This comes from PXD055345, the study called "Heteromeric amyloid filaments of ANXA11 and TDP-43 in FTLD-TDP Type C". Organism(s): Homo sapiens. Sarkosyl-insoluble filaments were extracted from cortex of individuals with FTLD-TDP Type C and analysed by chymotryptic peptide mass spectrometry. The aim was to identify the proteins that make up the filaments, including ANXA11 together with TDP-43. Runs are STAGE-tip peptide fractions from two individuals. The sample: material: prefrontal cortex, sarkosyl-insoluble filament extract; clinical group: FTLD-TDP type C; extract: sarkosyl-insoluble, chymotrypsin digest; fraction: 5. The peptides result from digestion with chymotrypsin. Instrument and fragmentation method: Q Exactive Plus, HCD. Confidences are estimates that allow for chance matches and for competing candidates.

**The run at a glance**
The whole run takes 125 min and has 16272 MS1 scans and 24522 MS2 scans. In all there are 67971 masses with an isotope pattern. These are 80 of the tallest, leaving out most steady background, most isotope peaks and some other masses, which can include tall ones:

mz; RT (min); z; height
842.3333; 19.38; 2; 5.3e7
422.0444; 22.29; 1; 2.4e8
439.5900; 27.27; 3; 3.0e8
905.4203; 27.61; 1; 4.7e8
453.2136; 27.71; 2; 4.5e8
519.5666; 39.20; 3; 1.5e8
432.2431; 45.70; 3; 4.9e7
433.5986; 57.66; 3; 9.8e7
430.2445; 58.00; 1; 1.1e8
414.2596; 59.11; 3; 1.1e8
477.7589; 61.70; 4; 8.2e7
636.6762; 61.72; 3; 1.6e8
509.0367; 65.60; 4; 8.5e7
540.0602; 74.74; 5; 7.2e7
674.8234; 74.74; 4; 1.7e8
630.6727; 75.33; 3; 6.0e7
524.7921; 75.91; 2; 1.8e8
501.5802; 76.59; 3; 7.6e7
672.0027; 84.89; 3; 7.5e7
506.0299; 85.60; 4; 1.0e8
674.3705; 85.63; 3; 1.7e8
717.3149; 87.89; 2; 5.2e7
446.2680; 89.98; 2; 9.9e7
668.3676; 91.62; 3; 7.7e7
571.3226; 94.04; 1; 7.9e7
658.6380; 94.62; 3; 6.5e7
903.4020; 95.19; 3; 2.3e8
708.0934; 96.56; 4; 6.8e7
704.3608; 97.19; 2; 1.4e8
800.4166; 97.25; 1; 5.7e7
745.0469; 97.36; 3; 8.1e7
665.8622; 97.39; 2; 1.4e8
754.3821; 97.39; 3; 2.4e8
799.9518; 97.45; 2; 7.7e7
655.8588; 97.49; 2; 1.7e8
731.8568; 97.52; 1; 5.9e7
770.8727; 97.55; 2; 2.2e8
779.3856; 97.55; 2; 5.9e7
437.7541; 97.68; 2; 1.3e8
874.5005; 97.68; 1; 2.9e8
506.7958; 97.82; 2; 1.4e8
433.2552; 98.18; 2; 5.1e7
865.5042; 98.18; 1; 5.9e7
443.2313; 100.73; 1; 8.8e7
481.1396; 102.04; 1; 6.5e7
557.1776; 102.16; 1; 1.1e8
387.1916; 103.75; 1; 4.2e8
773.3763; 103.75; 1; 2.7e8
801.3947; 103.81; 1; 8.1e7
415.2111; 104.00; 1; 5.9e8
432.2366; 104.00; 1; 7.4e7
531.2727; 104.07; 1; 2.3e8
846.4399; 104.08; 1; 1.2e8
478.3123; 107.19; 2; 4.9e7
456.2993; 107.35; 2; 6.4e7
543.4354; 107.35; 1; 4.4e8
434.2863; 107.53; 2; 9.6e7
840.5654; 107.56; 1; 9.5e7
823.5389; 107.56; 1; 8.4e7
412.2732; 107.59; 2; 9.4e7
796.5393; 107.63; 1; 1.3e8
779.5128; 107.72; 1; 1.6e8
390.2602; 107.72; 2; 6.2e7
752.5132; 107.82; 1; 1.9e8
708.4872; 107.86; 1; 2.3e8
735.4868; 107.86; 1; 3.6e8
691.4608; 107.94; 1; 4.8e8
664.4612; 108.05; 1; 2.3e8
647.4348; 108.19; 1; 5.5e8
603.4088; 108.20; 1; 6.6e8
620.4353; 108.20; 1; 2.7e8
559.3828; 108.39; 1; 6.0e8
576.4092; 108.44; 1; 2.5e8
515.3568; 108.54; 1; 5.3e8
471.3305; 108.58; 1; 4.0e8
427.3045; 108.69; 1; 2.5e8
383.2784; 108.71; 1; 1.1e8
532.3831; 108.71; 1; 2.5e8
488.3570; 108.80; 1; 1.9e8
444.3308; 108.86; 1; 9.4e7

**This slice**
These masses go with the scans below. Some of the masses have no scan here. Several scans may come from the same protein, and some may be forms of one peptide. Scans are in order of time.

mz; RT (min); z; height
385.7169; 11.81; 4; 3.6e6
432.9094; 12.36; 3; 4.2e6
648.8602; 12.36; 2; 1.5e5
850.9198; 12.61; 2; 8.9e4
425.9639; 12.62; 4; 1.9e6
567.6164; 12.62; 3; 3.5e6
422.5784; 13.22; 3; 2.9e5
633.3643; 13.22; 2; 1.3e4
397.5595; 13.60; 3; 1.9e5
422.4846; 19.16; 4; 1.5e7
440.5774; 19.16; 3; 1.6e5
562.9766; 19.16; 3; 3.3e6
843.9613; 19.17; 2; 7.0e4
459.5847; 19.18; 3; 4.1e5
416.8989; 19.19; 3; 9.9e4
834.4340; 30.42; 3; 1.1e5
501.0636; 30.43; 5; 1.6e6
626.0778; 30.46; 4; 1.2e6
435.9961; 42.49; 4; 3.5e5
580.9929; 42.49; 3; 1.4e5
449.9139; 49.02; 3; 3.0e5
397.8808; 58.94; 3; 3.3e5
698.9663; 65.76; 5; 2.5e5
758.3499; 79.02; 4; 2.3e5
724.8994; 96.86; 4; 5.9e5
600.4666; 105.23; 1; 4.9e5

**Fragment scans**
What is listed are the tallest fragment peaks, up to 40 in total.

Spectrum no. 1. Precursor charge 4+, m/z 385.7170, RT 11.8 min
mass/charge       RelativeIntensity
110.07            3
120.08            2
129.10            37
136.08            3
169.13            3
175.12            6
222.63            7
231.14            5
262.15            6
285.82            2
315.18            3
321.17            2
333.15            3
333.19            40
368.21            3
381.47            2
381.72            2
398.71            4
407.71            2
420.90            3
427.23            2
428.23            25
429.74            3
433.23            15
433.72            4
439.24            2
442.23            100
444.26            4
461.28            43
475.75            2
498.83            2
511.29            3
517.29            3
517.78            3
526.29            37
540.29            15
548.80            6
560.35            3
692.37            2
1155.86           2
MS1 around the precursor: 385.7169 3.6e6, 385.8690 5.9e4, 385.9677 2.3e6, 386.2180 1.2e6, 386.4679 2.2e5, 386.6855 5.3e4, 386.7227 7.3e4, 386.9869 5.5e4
Fragment ions:
  442.23 b10++
  461.28 y4
  333.19 y3
  540.29 b12++
  433.23 b10-H2O++
  222.63 y4-NH3++
  262.15 y2
  175.12 y1
  231.14 y4++
  398.71 b9++
  433.72 b10-NH3++
  444.26 y4-NH3
  429.74 y9++
  368.21 b4
  315.18 y3-H2O
  560.35 y5
  692.37 y15++
  439.24 b5
Likeliest peptide: RGPGASRGGSPVKASR
Confidence in the match: very strong, 99%
Protein: Myelin-associated oligodendrocyte basic protein (MOBP, Q13875)

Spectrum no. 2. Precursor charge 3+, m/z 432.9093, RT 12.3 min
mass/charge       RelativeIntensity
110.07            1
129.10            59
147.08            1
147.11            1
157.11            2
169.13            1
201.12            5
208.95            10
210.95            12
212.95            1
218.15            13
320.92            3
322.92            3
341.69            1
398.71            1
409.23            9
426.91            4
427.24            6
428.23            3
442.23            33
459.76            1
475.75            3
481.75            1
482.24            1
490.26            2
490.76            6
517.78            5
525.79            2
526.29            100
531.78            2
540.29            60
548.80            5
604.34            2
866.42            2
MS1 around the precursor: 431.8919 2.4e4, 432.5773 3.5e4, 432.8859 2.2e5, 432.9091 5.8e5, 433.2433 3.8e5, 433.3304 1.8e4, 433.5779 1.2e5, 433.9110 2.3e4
Compared with scan 1, this peptide measures about 243.13 Da lighter. Recurring here: that scan's b9++, b10++ and b12++. Shifted by that mass: that scan's y4 to 218.15 (y2 here).
Fragment ions:
  540.29 b12++
  442.23 b10++
  218.15 y2
  490.76 b11++
  427.24 precursor-NH3+++
  201.12 y2-NH3
  426.91 precursor-H2O+++
  604.34 b13++
  531.78 b12-NH3++
  866.42 b10-NH3
  481.75 b11-H2O++
  341.69 b7++
  482.24 b11-NH3++
  398.71 b9++
Likeliest peptide: RGPGASRGGSPVKA
Confidence in the match: strong, 90%
Protein: Myelin-associated oligodendrocyte basic protein (MOBP, Q13875)

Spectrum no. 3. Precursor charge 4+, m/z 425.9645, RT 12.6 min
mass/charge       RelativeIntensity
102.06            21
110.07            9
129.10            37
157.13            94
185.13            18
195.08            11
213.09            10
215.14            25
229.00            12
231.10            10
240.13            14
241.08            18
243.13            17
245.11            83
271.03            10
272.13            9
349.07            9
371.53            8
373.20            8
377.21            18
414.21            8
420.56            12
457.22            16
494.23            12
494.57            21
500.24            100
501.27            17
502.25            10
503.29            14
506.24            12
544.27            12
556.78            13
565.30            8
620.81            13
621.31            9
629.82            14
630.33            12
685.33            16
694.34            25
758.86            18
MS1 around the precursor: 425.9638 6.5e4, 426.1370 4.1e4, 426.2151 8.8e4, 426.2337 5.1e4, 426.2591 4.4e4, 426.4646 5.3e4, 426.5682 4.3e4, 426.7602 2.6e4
Fragment ions:
  157.13 a2
  245.11 y2
  215.14 LE-CO internal
  694.34 y11++
  102.06 imm E
  758.86 y12++
  185.13 b2
  501.27 y8++
  243.13 LE internal
  685.33 y11-H2O++
  629.82 y10++
  556.78 y9-NH3++
  620.81 y10-H2O++
  506.24 y12+++
  502.25 y4
  621.31 y10-NH3++
  565.30 y9++
Likeliest peptide: ALEEEQKQDKEKPE
Confidence in the match: very strong, 99%
Protein: Protein-cysteine N-palmitoyltransferase HHAT-like protein (HHATL, Q9HCP6)

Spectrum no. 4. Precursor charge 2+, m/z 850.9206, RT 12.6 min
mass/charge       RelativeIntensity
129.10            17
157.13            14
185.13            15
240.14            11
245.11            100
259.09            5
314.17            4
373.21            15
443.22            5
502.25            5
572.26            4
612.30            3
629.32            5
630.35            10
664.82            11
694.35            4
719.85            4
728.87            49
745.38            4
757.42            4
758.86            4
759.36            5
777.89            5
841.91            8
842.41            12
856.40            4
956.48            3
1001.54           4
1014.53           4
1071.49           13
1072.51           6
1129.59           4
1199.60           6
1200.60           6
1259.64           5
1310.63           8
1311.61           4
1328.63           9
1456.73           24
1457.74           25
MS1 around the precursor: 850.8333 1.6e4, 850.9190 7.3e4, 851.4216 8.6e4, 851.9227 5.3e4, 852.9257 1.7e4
Same neutral mass as scan 3, in a different charge state and at about the same time. The peaks in common include that scan's b2, y2, y4, y11++ and y12++.
Fragment ions:
  245.11 y2
  728.87 b12++
  1457.74 b12 isotope
  1456.73 b12
  373.21 y3
  185.13 b2
  157.13 a2
  1071.49 b9
  842.41 precursor-NH3++
  664.82 b11++
  630.35 y5
  1328.63 b11
  1310.63 b11-H2O
  841.91 precursor-H2O++
  1200.60 b10 isotope
  1199.60 b10
  259.09 EE internal
  502.25 y4
  443.22 b4
  759.36 y12++ isotope
  694.35 y11++
  758.86 y12++
  1001.54 y8
  719.85 b12-H2O++
  856.40 y7-NH3
  1311.61 b11-NH3
  572.26 b5
  745.38 y6
  314.17 b3
  1129.59 y9
  956.48 b8
Likeliest peptide: ALEEEQKQDKEKPE
Confidence in the match: very strong, 99%
Protein: Protein-cysteine N-palmitoyltransferase HHAT-like protein (HHATL, Q9HCP6)

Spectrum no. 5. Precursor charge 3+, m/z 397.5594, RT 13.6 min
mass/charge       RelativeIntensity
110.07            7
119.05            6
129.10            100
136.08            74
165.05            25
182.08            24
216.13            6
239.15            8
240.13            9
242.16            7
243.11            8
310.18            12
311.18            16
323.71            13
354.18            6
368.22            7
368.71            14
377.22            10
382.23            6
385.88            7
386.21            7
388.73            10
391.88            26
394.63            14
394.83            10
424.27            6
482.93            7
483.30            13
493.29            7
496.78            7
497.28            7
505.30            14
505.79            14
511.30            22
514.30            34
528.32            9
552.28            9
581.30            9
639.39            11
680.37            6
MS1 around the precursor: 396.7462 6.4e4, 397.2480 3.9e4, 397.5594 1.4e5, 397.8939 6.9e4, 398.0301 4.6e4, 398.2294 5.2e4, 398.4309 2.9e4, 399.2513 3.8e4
Fragment ions:
  136.08 imm Y
  391.88 precursor-NH3+++
  182.08 y1
  511.30 b5
  311.18 b3
  505.30 b9++
  368.71 b7-NH3++
  483.30 a5
  310.18 y2
  639.39 b6
  377.22 b7++
  552.28 y4
  243.11 NQ internal
  496.78 b9-NH3++
  493.29 b5-H2O
  368.22 b7-H2O++
  680.37 y5
  216.13 SK internal
  424.27 b4
Likeliest peptide: GPRLSKNQKY
Confidence in the match: very strong, 99%
Protein: Myelin-associated oligodendrocyte basic protein (MOBP, Q13875)

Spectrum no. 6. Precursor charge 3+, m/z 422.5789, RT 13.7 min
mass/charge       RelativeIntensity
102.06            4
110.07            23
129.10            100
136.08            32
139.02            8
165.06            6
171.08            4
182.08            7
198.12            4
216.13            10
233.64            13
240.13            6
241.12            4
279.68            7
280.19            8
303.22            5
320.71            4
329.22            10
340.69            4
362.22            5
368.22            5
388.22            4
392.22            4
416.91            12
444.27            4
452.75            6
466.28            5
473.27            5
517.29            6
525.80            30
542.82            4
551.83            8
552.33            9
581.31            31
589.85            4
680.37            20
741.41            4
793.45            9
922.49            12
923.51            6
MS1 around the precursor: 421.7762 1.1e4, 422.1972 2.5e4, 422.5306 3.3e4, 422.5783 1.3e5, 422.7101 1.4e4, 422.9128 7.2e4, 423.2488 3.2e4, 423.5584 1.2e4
Fragment ions:
  136.08 imm Y
  581.31 y4
  525.80 y8++
  680.37 y5
  233.64 y3++
  922.49 y7
  416.91 precursor-NH3+++
  216.13 b2
  793.45 y6
  182.08 y1
  517.29 y8-NH3++
  452.75 y7-H2O++
  466.28 y3
  473.27 b4
  542.82 b9++
  198.12 b2-H2O
  102.06 imm E
  388.22 y6-H2O++
  392.22 b7-NH3++
  589.85 y9++
  340.69 y5++
Likeliest peptide: SKKEIVDRKY
Confidence in the match: very strong, 99%
Protein: Myelin-associated oligodendrocyte basic protein (MOBP, Q13875)

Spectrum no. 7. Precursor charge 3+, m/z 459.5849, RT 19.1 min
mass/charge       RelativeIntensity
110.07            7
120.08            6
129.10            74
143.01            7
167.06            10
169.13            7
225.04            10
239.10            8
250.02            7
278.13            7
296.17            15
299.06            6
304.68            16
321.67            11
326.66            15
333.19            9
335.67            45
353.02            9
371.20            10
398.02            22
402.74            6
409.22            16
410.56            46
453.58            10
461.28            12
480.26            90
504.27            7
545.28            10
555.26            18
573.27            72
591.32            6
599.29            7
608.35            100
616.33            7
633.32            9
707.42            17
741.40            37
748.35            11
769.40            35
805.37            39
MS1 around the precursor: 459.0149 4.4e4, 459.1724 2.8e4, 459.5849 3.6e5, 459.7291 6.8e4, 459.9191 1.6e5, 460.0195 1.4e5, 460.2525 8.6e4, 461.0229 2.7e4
Fragment ions:
  608.35 y5
  480.26 y4
  573.27 b7
  335.67 b8++
  741.40 a9
  769.40 b9
  555.26 b7-H2O
  707.42 y6
  304.68 y5++
  409.22 y3
  296.17 y5-NH3++
  326.66 b8-H2O++
  453.58 precursor-H2O+++
  545.28 a7
  278.13 b7-H2O++
  616.33 y12-NH3++
  402.74 y7++
  591.32 y5-NH3
  120.08 imm F
Likeliest peptide: GASRGGSPVKASRF
Confidence in the match: strong, 90%
Protein: Myelin-associated oligodendrocyte basic protein (MOBP, Q13875)

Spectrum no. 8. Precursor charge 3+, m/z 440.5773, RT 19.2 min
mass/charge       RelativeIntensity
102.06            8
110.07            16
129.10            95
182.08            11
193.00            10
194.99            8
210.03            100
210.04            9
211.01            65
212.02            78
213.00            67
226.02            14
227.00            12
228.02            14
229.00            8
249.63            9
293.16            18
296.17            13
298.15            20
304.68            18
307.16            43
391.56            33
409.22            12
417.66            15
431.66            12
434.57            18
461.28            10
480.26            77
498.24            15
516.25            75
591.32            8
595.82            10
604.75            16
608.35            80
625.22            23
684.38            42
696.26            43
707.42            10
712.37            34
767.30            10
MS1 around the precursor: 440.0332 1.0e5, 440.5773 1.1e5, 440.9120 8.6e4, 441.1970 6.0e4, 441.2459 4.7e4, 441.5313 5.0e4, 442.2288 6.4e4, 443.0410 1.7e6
Relative to scan 7, this peptide measures about 57.02 Da lighter. The two peak together, so the shorter may have broken off the longer in the ion source. Shared peaks include that scan's y3, y4, y5, y5++ and y6. Shifted by that mass, divided by the ion's charge: scan 7's b7 to 516.25 (b6 here), b8++ to 307.16 (b7++ here), b9 to 712.37 (b8 here).
Fragment ions:
  608.35 y5
  480.26 y4
  516.25 b6
  307.16 b7++
  684.38 a8
  712.37 b8
  298.15 b3-NH3
  434.57 precursor-H2O+++
  304.68 y5++
  498.24 b6-H2O
  296.17 y5-NH3++
  409.22 y3
  707.42 y6
  249.63 b6-H2O++
Likeliest peptide: ASRGGSPVKASRF
Confidence in the match: strong, 90%
Protein: Myelin-associated oligodendrocyte basic protein (MOBP, Q13875)

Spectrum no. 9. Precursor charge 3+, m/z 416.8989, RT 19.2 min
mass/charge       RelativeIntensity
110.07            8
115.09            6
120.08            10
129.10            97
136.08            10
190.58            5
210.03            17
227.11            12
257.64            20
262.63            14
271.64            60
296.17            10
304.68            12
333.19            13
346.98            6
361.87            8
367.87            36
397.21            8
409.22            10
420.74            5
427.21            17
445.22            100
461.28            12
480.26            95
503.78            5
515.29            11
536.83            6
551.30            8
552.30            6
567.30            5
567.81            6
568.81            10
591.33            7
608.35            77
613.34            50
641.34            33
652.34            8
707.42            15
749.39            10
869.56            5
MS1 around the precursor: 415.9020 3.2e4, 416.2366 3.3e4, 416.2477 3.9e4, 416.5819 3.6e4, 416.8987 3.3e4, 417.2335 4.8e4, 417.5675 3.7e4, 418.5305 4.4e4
Against scan 8, the neutral mass is about 71.04 Da lighter. The two peak together, so the shorter may have broken off the longer in the ion source. Recurring here: scan 8's y3, y4, y5, y5++ and y6. Shifted by that mass, divided by the ion's charge: that scan's b6 to 445.22 (b5 here), b7++ to 271.64 (b6++ here), b8 to 641.34 (b7 here).
Fragment ions:
  445.22 b5
  480.26 y4
  608.35 y5
  271.64 b6++
  613.34 a7
  641.34 b7
  427.21 b5-H2O
  707.42 y6
  262.63 b6-H2O++
  227.11 b2-NH3
  304.68 y5++
  409.22 y3
  296.17 y5-NH3++
  120.08 imm F
  591.33 y5-NH3
  420.74 b9++
Likeliest peptide: SRGGSPVKASRF
Confidence in the match: strong, 90%
Protein: Myelin-associated oligodendrocyte basic protein (MOBP, Q13875)

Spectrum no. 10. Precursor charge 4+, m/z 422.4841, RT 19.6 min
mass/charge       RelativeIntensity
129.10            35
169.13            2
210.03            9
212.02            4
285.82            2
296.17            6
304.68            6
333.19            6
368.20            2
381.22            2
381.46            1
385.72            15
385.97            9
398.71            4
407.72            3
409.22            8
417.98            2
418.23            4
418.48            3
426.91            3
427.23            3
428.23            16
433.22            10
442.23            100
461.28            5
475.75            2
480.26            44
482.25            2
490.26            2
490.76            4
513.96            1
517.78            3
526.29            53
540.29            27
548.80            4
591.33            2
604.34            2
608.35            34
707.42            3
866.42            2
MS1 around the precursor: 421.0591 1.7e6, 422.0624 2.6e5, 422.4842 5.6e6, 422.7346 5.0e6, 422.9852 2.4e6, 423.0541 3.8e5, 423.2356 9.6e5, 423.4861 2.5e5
Compared with scan 1, this peptide measures about 147.07 Da heavier. The peaks in common include that scan's b4, b9++, b10++ and b12++. Moved by the same mass, divided by the ion's charge: scan 1's y2 to 409.22 (y3 here), y3 to 480.26 (y4 here), y4 to 608.35 (y5 here), y4++ to 304.68 (y5++ here), y5 to 707.42 (y6 here).
Fragment ions:
  442.23 b10++
  480.26 y4
  608.35 y5
  540.29 b12++
  433.22 b10-H2O++
  409.22 y3
  296.17 y5-NH3++
  304.68 y5++
  398.71 b9++
  490.76 b11++
  418.23 precursor-NH3++++
  707.42 y6
  426.91 b14+++
  418.48 precursor-NH3++++ isotope
  591.33 y5-NH3
  417.98 precursor-H2O++++
  368.20 b4
  604.34 b13++
  866.42 b10-NH3
Likeliest peptide: RGPGASRGGSPVKASRF
Confidence in the match: strong, 90%
Protein: Myelin-associated oligodendrocyte basic protein (MOBP, Q13875)

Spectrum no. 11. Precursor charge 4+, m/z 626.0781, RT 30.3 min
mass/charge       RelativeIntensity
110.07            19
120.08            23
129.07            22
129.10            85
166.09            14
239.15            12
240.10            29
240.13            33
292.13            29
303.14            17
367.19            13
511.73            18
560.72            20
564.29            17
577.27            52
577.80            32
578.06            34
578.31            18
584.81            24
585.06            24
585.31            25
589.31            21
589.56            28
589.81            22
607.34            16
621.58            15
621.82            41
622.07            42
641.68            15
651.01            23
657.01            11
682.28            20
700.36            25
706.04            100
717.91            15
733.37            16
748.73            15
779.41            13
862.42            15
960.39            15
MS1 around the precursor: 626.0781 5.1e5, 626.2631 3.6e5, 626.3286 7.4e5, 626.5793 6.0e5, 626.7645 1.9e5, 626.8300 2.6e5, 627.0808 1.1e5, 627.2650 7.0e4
Fragment ions:
  706.04 y18+++
  622.07 precursor-NH3++++ isotope
  621.82 precursor-NH3++++
  240.10 b2-H2O
  120.08 imm F
  682.28 y5
  110.07 imm H
  564.29 y14+++
  303.14 y2
  748.73 y19+++
  621.58 precursor-H2O++++
  166.09 y1
  779.41 b20+++
Likeliest peptide: (ac)-SQKPAKEGPRLSKNQKYSEHF
Confidence in the match: strong, 90%
Protein: Myelin-associated oligodendrocyte basic protein (MOBP, Q13875)

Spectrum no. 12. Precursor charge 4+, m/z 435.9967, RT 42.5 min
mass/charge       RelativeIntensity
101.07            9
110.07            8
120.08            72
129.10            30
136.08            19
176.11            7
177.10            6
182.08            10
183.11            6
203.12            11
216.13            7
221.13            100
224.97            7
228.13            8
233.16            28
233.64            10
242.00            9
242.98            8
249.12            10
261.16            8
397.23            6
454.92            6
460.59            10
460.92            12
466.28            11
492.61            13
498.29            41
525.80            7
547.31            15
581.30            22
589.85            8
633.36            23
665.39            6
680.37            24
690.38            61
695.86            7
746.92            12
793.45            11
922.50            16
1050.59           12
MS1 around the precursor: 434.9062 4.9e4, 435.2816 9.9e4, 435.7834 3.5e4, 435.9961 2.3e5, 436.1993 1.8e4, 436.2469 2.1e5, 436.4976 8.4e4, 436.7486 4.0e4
Against scan 6, the neutral mass is about 475.24 Da heavier. The peaks in common include scan 6's y3, y3++, y4, y5, y6, y7, y8++ and y9++.
Fragment ions:
  221.13 a2
  120.08 imm F
  690.38 y11++
  498.29 y12+++
  233.16 FL-CO internal
  680.37 y5
  633.36 y10++
  581.30 y4
  136.08 imm Y
  922.50 y7
  547.31 y13+++
  746.92 y12++
  460.92 y11+++ isotope
  1050.59 y8
  793.45 y6
  466.28 y3
  233.64 y3++
  249.12 b2
  182.08 y1
  460.59 y11+++
  228.13 LN internal
  261.16 FL internal
  589.85 y9++
  216.13 SK internal
  525.80 y8++
  397.23 y6++
Likeliest peptide: TFLNSKKEIVDRKY
Confidence in the match: very strong, 99%
Protein: Myelin-associated oligodendrocyte basic protein (MOBP, Q13875)

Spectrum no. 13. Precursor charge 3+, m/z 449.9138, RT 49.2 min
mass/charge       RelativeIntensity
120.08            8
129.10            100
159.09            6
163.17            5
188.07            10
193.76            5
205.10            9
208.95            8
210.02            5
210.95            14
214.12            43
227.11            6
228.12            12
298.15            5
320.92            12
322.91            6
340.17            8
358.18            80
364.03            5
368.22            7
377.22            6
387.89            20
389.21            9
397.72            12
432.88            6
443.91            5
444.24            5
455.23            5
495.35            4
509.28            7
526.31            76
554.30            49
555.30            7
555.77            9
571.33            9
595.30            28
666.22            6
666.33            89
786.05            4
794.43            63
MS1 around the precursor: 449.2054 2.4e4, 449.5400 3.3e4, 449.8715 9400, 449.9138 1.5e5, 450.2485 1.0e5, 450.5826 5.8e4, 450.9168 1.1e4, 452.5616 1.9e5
Fragment ions:
  666.33 y5
  358.18 b4
  526.31 a6
  794.43 y6
  554.30 b6
  595.30 y4
  228.12 b5++
  397.72 y6++
  389.21 y6-NH3++
  205.10 y1
  340.17 b4-H2O
  120.08 imm F
  368.22 b8-H2O++
  159.09 imm W
  377.22 b8++
  455.23 b5
  443.91 precursor-H2O+++
  298.15 y4++
  444.24 precursor-NH3+++
Likeliest peptide: RGGSPVKASRFW
Confidence in the match: very strong, 99%
Protein: Myelin-associated oligodendrocyte basic protein (MOBP, Q13875)

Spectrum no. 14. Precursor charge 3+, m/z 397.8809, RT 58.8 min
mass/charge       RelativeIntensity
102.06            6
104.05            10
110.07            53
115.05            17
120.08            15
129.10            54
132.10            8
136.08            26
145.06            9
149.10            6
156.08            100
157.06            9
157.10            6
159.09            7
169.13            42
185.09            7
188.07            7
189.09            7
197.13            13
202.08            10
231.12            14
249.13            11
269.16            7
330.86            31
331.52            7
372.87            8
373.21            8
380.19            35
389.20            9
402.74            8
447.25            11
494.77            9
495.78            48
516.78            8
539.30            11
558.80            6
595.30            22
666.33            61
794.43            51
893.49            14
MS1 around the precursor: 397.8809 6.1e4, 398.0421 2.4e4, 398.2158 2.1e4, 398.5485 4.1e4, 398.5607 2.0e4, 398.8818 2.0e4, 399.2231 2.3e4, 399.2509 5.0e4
Against scan 13, this peptide measures about 156.10 Da lighter. The peaks in common include scan 13's y4, y5 and y6. Shifted by that mass: that scan's b4 to 202.08 (b3 here).
Fragment ions:
  666.33 y5
  794.43 y6
  495.78 y8++
  169.13 PV-CO internal
  380.19 b5-H2O
  330.86 y8+++
  595.30 y4
  115.05 b2
  120.08 imm F
  893.49 y7
  197.13 PV internal
  447.25 y7++
  539.30 y9++
  202.08 b3
  389.20 y6-NH3++
  145.06 GS internal
  185.09 SP internal
  159.09 imm W
  157.10 SP-CO internal
  558.80 y10-H2O++
Likeliest peptide: GGSPVKASRFW
Confidence in the match: very strong, 99%
Protein: Myelin-associated oligodendrocyte basic protein (MOBP, Q13875)

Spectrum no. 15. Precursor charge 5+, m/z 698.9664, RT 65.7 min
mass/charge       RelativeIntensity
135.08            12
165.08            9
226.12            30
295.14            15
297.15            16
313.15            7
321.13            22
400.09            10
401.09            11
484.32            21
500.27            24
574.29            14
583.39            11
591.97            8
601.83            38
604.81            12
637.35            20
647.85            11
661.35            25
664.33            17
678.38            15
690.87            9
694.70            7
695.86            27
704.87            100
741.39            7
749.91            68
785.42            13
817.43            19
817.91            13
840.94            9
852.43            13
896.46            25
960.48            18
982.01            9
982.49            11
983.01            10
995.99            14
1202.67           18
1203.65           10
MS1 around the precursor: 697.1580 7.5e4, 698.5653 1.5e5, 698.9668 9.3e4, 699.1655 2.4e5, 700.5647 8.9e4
Fragment ions:
  704.87 b15++
  749.91 y14++
  601.83 y11++
  226.12 PQ internal
  695.86 b15-H2O++
  661.35 b14++
  896.46 b19++
  500.27 y14+++
  484.32 y4
  637.35 y12++
  817.43 b17++
  960.48 b20++
  1202.67 y11
  664.33 b21+++
  297.15 QAP internal
  295.14 SPQ-H2O internal
  574.29 b18+++
  995.99 b21++
  785.42 y15++
  852.43 b18-NH3++
  604.81 b13++
  583.39 y5
  840.94 y16-NH3++
  313.15 SPQ internal
  741.39 y14-NH3++
Likeliest peptide: GRRVASGPSPGEGISPQSAQAPQAPGDNHVVPVLR picked at isotope +2
Confidence in the match: strong, 90%
Protein: Major vault protein (MVP, Q14764)

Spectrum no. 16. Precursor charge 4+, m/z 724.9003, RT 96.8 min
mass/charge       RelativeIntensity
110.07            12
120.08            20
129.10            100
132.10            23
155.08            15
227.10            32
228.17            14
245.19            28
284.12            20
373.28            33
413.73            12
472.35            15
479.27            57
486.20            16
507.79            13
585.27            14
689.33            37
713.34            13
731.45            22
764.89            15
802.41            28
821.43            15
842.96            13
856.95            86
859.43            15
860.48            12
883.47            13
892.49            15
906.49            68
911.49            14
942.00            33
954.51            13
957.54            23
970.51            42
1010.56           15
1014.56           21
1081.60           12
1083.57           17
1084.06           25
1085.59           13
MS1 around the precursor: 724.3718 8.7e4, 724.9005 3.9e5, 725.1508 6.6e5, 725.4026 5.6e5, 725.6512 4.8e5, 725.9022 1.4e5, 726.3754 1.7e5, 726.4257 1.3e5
Fragment ions:
  856.95 b16++
  906.49 b17++
  479.27 y8++
  970.51 b19++
  689.33 b6
  942.00 b18++
  373.28 y3
  227.10 PE internal
  802.41 b7
  245.19 y2
  1084.06 b21++ isotope
  132.10 y1
  957.54 y8
  731.45 y6
  1014.56 y9
  120.08 b2-H2O++
  284.12 GPE internal
  1083.57 b21++
  486.20 PEMQ internal
  859.43 b8
  155.08 GP internal
  821.43 b15++
  472.35 y4
  1010.56 y19-H2O++
  764.89 b14++
  228.17 VK internal
  585.27 PEMQV internal
  507.79 y9++
  1085.59 y10
  860.48 y7
Likeliest peptide: KQMTEAIGPSTIRDLAVAGPEMQVKLL
Confidence in the match: strong, 90%
Protein: Major vault protein (MVP, Q14764)

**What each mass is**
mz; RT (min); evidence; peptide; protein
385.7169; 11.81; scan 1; RGPGASRGGSPVKASR; MOBP
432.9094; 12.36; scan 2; RGPGASRGGSPVKA; MOBP
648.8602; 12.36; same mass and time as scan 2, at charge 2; RGPGASRGGSPVKA; MOBP
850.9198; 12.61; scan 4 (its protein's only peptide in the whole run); ALEEEQKQDKEKPE; HHATL (rests on one peptide)
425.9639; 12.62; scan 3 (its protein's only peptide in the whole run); ALEEEQKQDKEKPE; HHATL (rests on one peptide)
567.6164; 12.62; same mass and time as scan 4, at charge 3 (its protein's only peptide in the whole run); ALEEEQKQDKEKPE; HHATL (rests on one peptide)
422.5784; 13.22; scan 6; SKKEIVDRKY; MOBP
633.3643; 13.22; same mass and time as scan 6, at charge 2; SKKEIVDRKY; MOBP
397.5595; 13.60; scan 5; GPRLSKNQKY; MOBP
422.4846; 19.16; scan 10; RGPGASRGGSPVKASRF; MOBP
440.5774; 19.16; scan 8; ASRGGSPVKASRF; MOBP
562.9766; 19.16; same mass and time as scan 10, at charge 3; RGPGASRGGSPVKASRF; MOBP
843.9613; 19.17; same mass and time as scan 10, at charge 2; RGPGASRGGSPVKASRF; MOBP
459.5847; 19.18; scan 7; GASRGGSPVKASRF; MOBP
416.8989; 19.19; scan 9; SRGGSPVKASRF; MOBP
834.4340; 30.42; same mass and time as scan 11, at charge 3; (ac)-SQKPAKEGPRLSKNQKYSEHF; MOBP
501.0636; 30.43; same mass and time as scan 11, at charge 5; (ac)-SQKPAKEGPRLSKNQKYSEHF; MOBP
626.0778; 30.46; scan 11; (ac)-SQKPAKEGPRLSKNQKYSEHF; MOBP
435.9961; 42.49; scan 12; TFLNSKKEIVDRKY; MOBP
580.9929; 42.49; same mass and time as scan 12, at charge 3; TFLNSKKEIVDRKY; MOBP
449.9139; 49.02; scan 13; RGGSPVKASRFW; MOBP
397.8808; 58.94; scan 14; GGSPVKASRFW; MOBP
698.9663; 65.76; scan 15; GRRVASGPSPGEGISPQSAQAPQAPGDNHVVPVLR picked at isotope +2; MVP
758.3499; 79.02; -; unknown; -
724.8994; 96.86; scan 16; KQMTEAIGPSTIRDLAVAGPEMQVKLL; MVP
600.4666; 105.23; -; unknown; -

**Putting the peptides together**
- Scans 1, 2, 5, 6, 7, 8, 9, 10, 11, 12, 13 and 14: 12 peptides of Myelin-associated oligodendrocyte basic protein (MOBP, Q13875). These scans cover residues 2-22, 31-44 and 166-183 of its 183 residues.
- Scans 15 and 16: 2 peptides of Major vault protein (MVP, Q14764). These scans cover residues 796-822 and 859-893 of its 893 residues.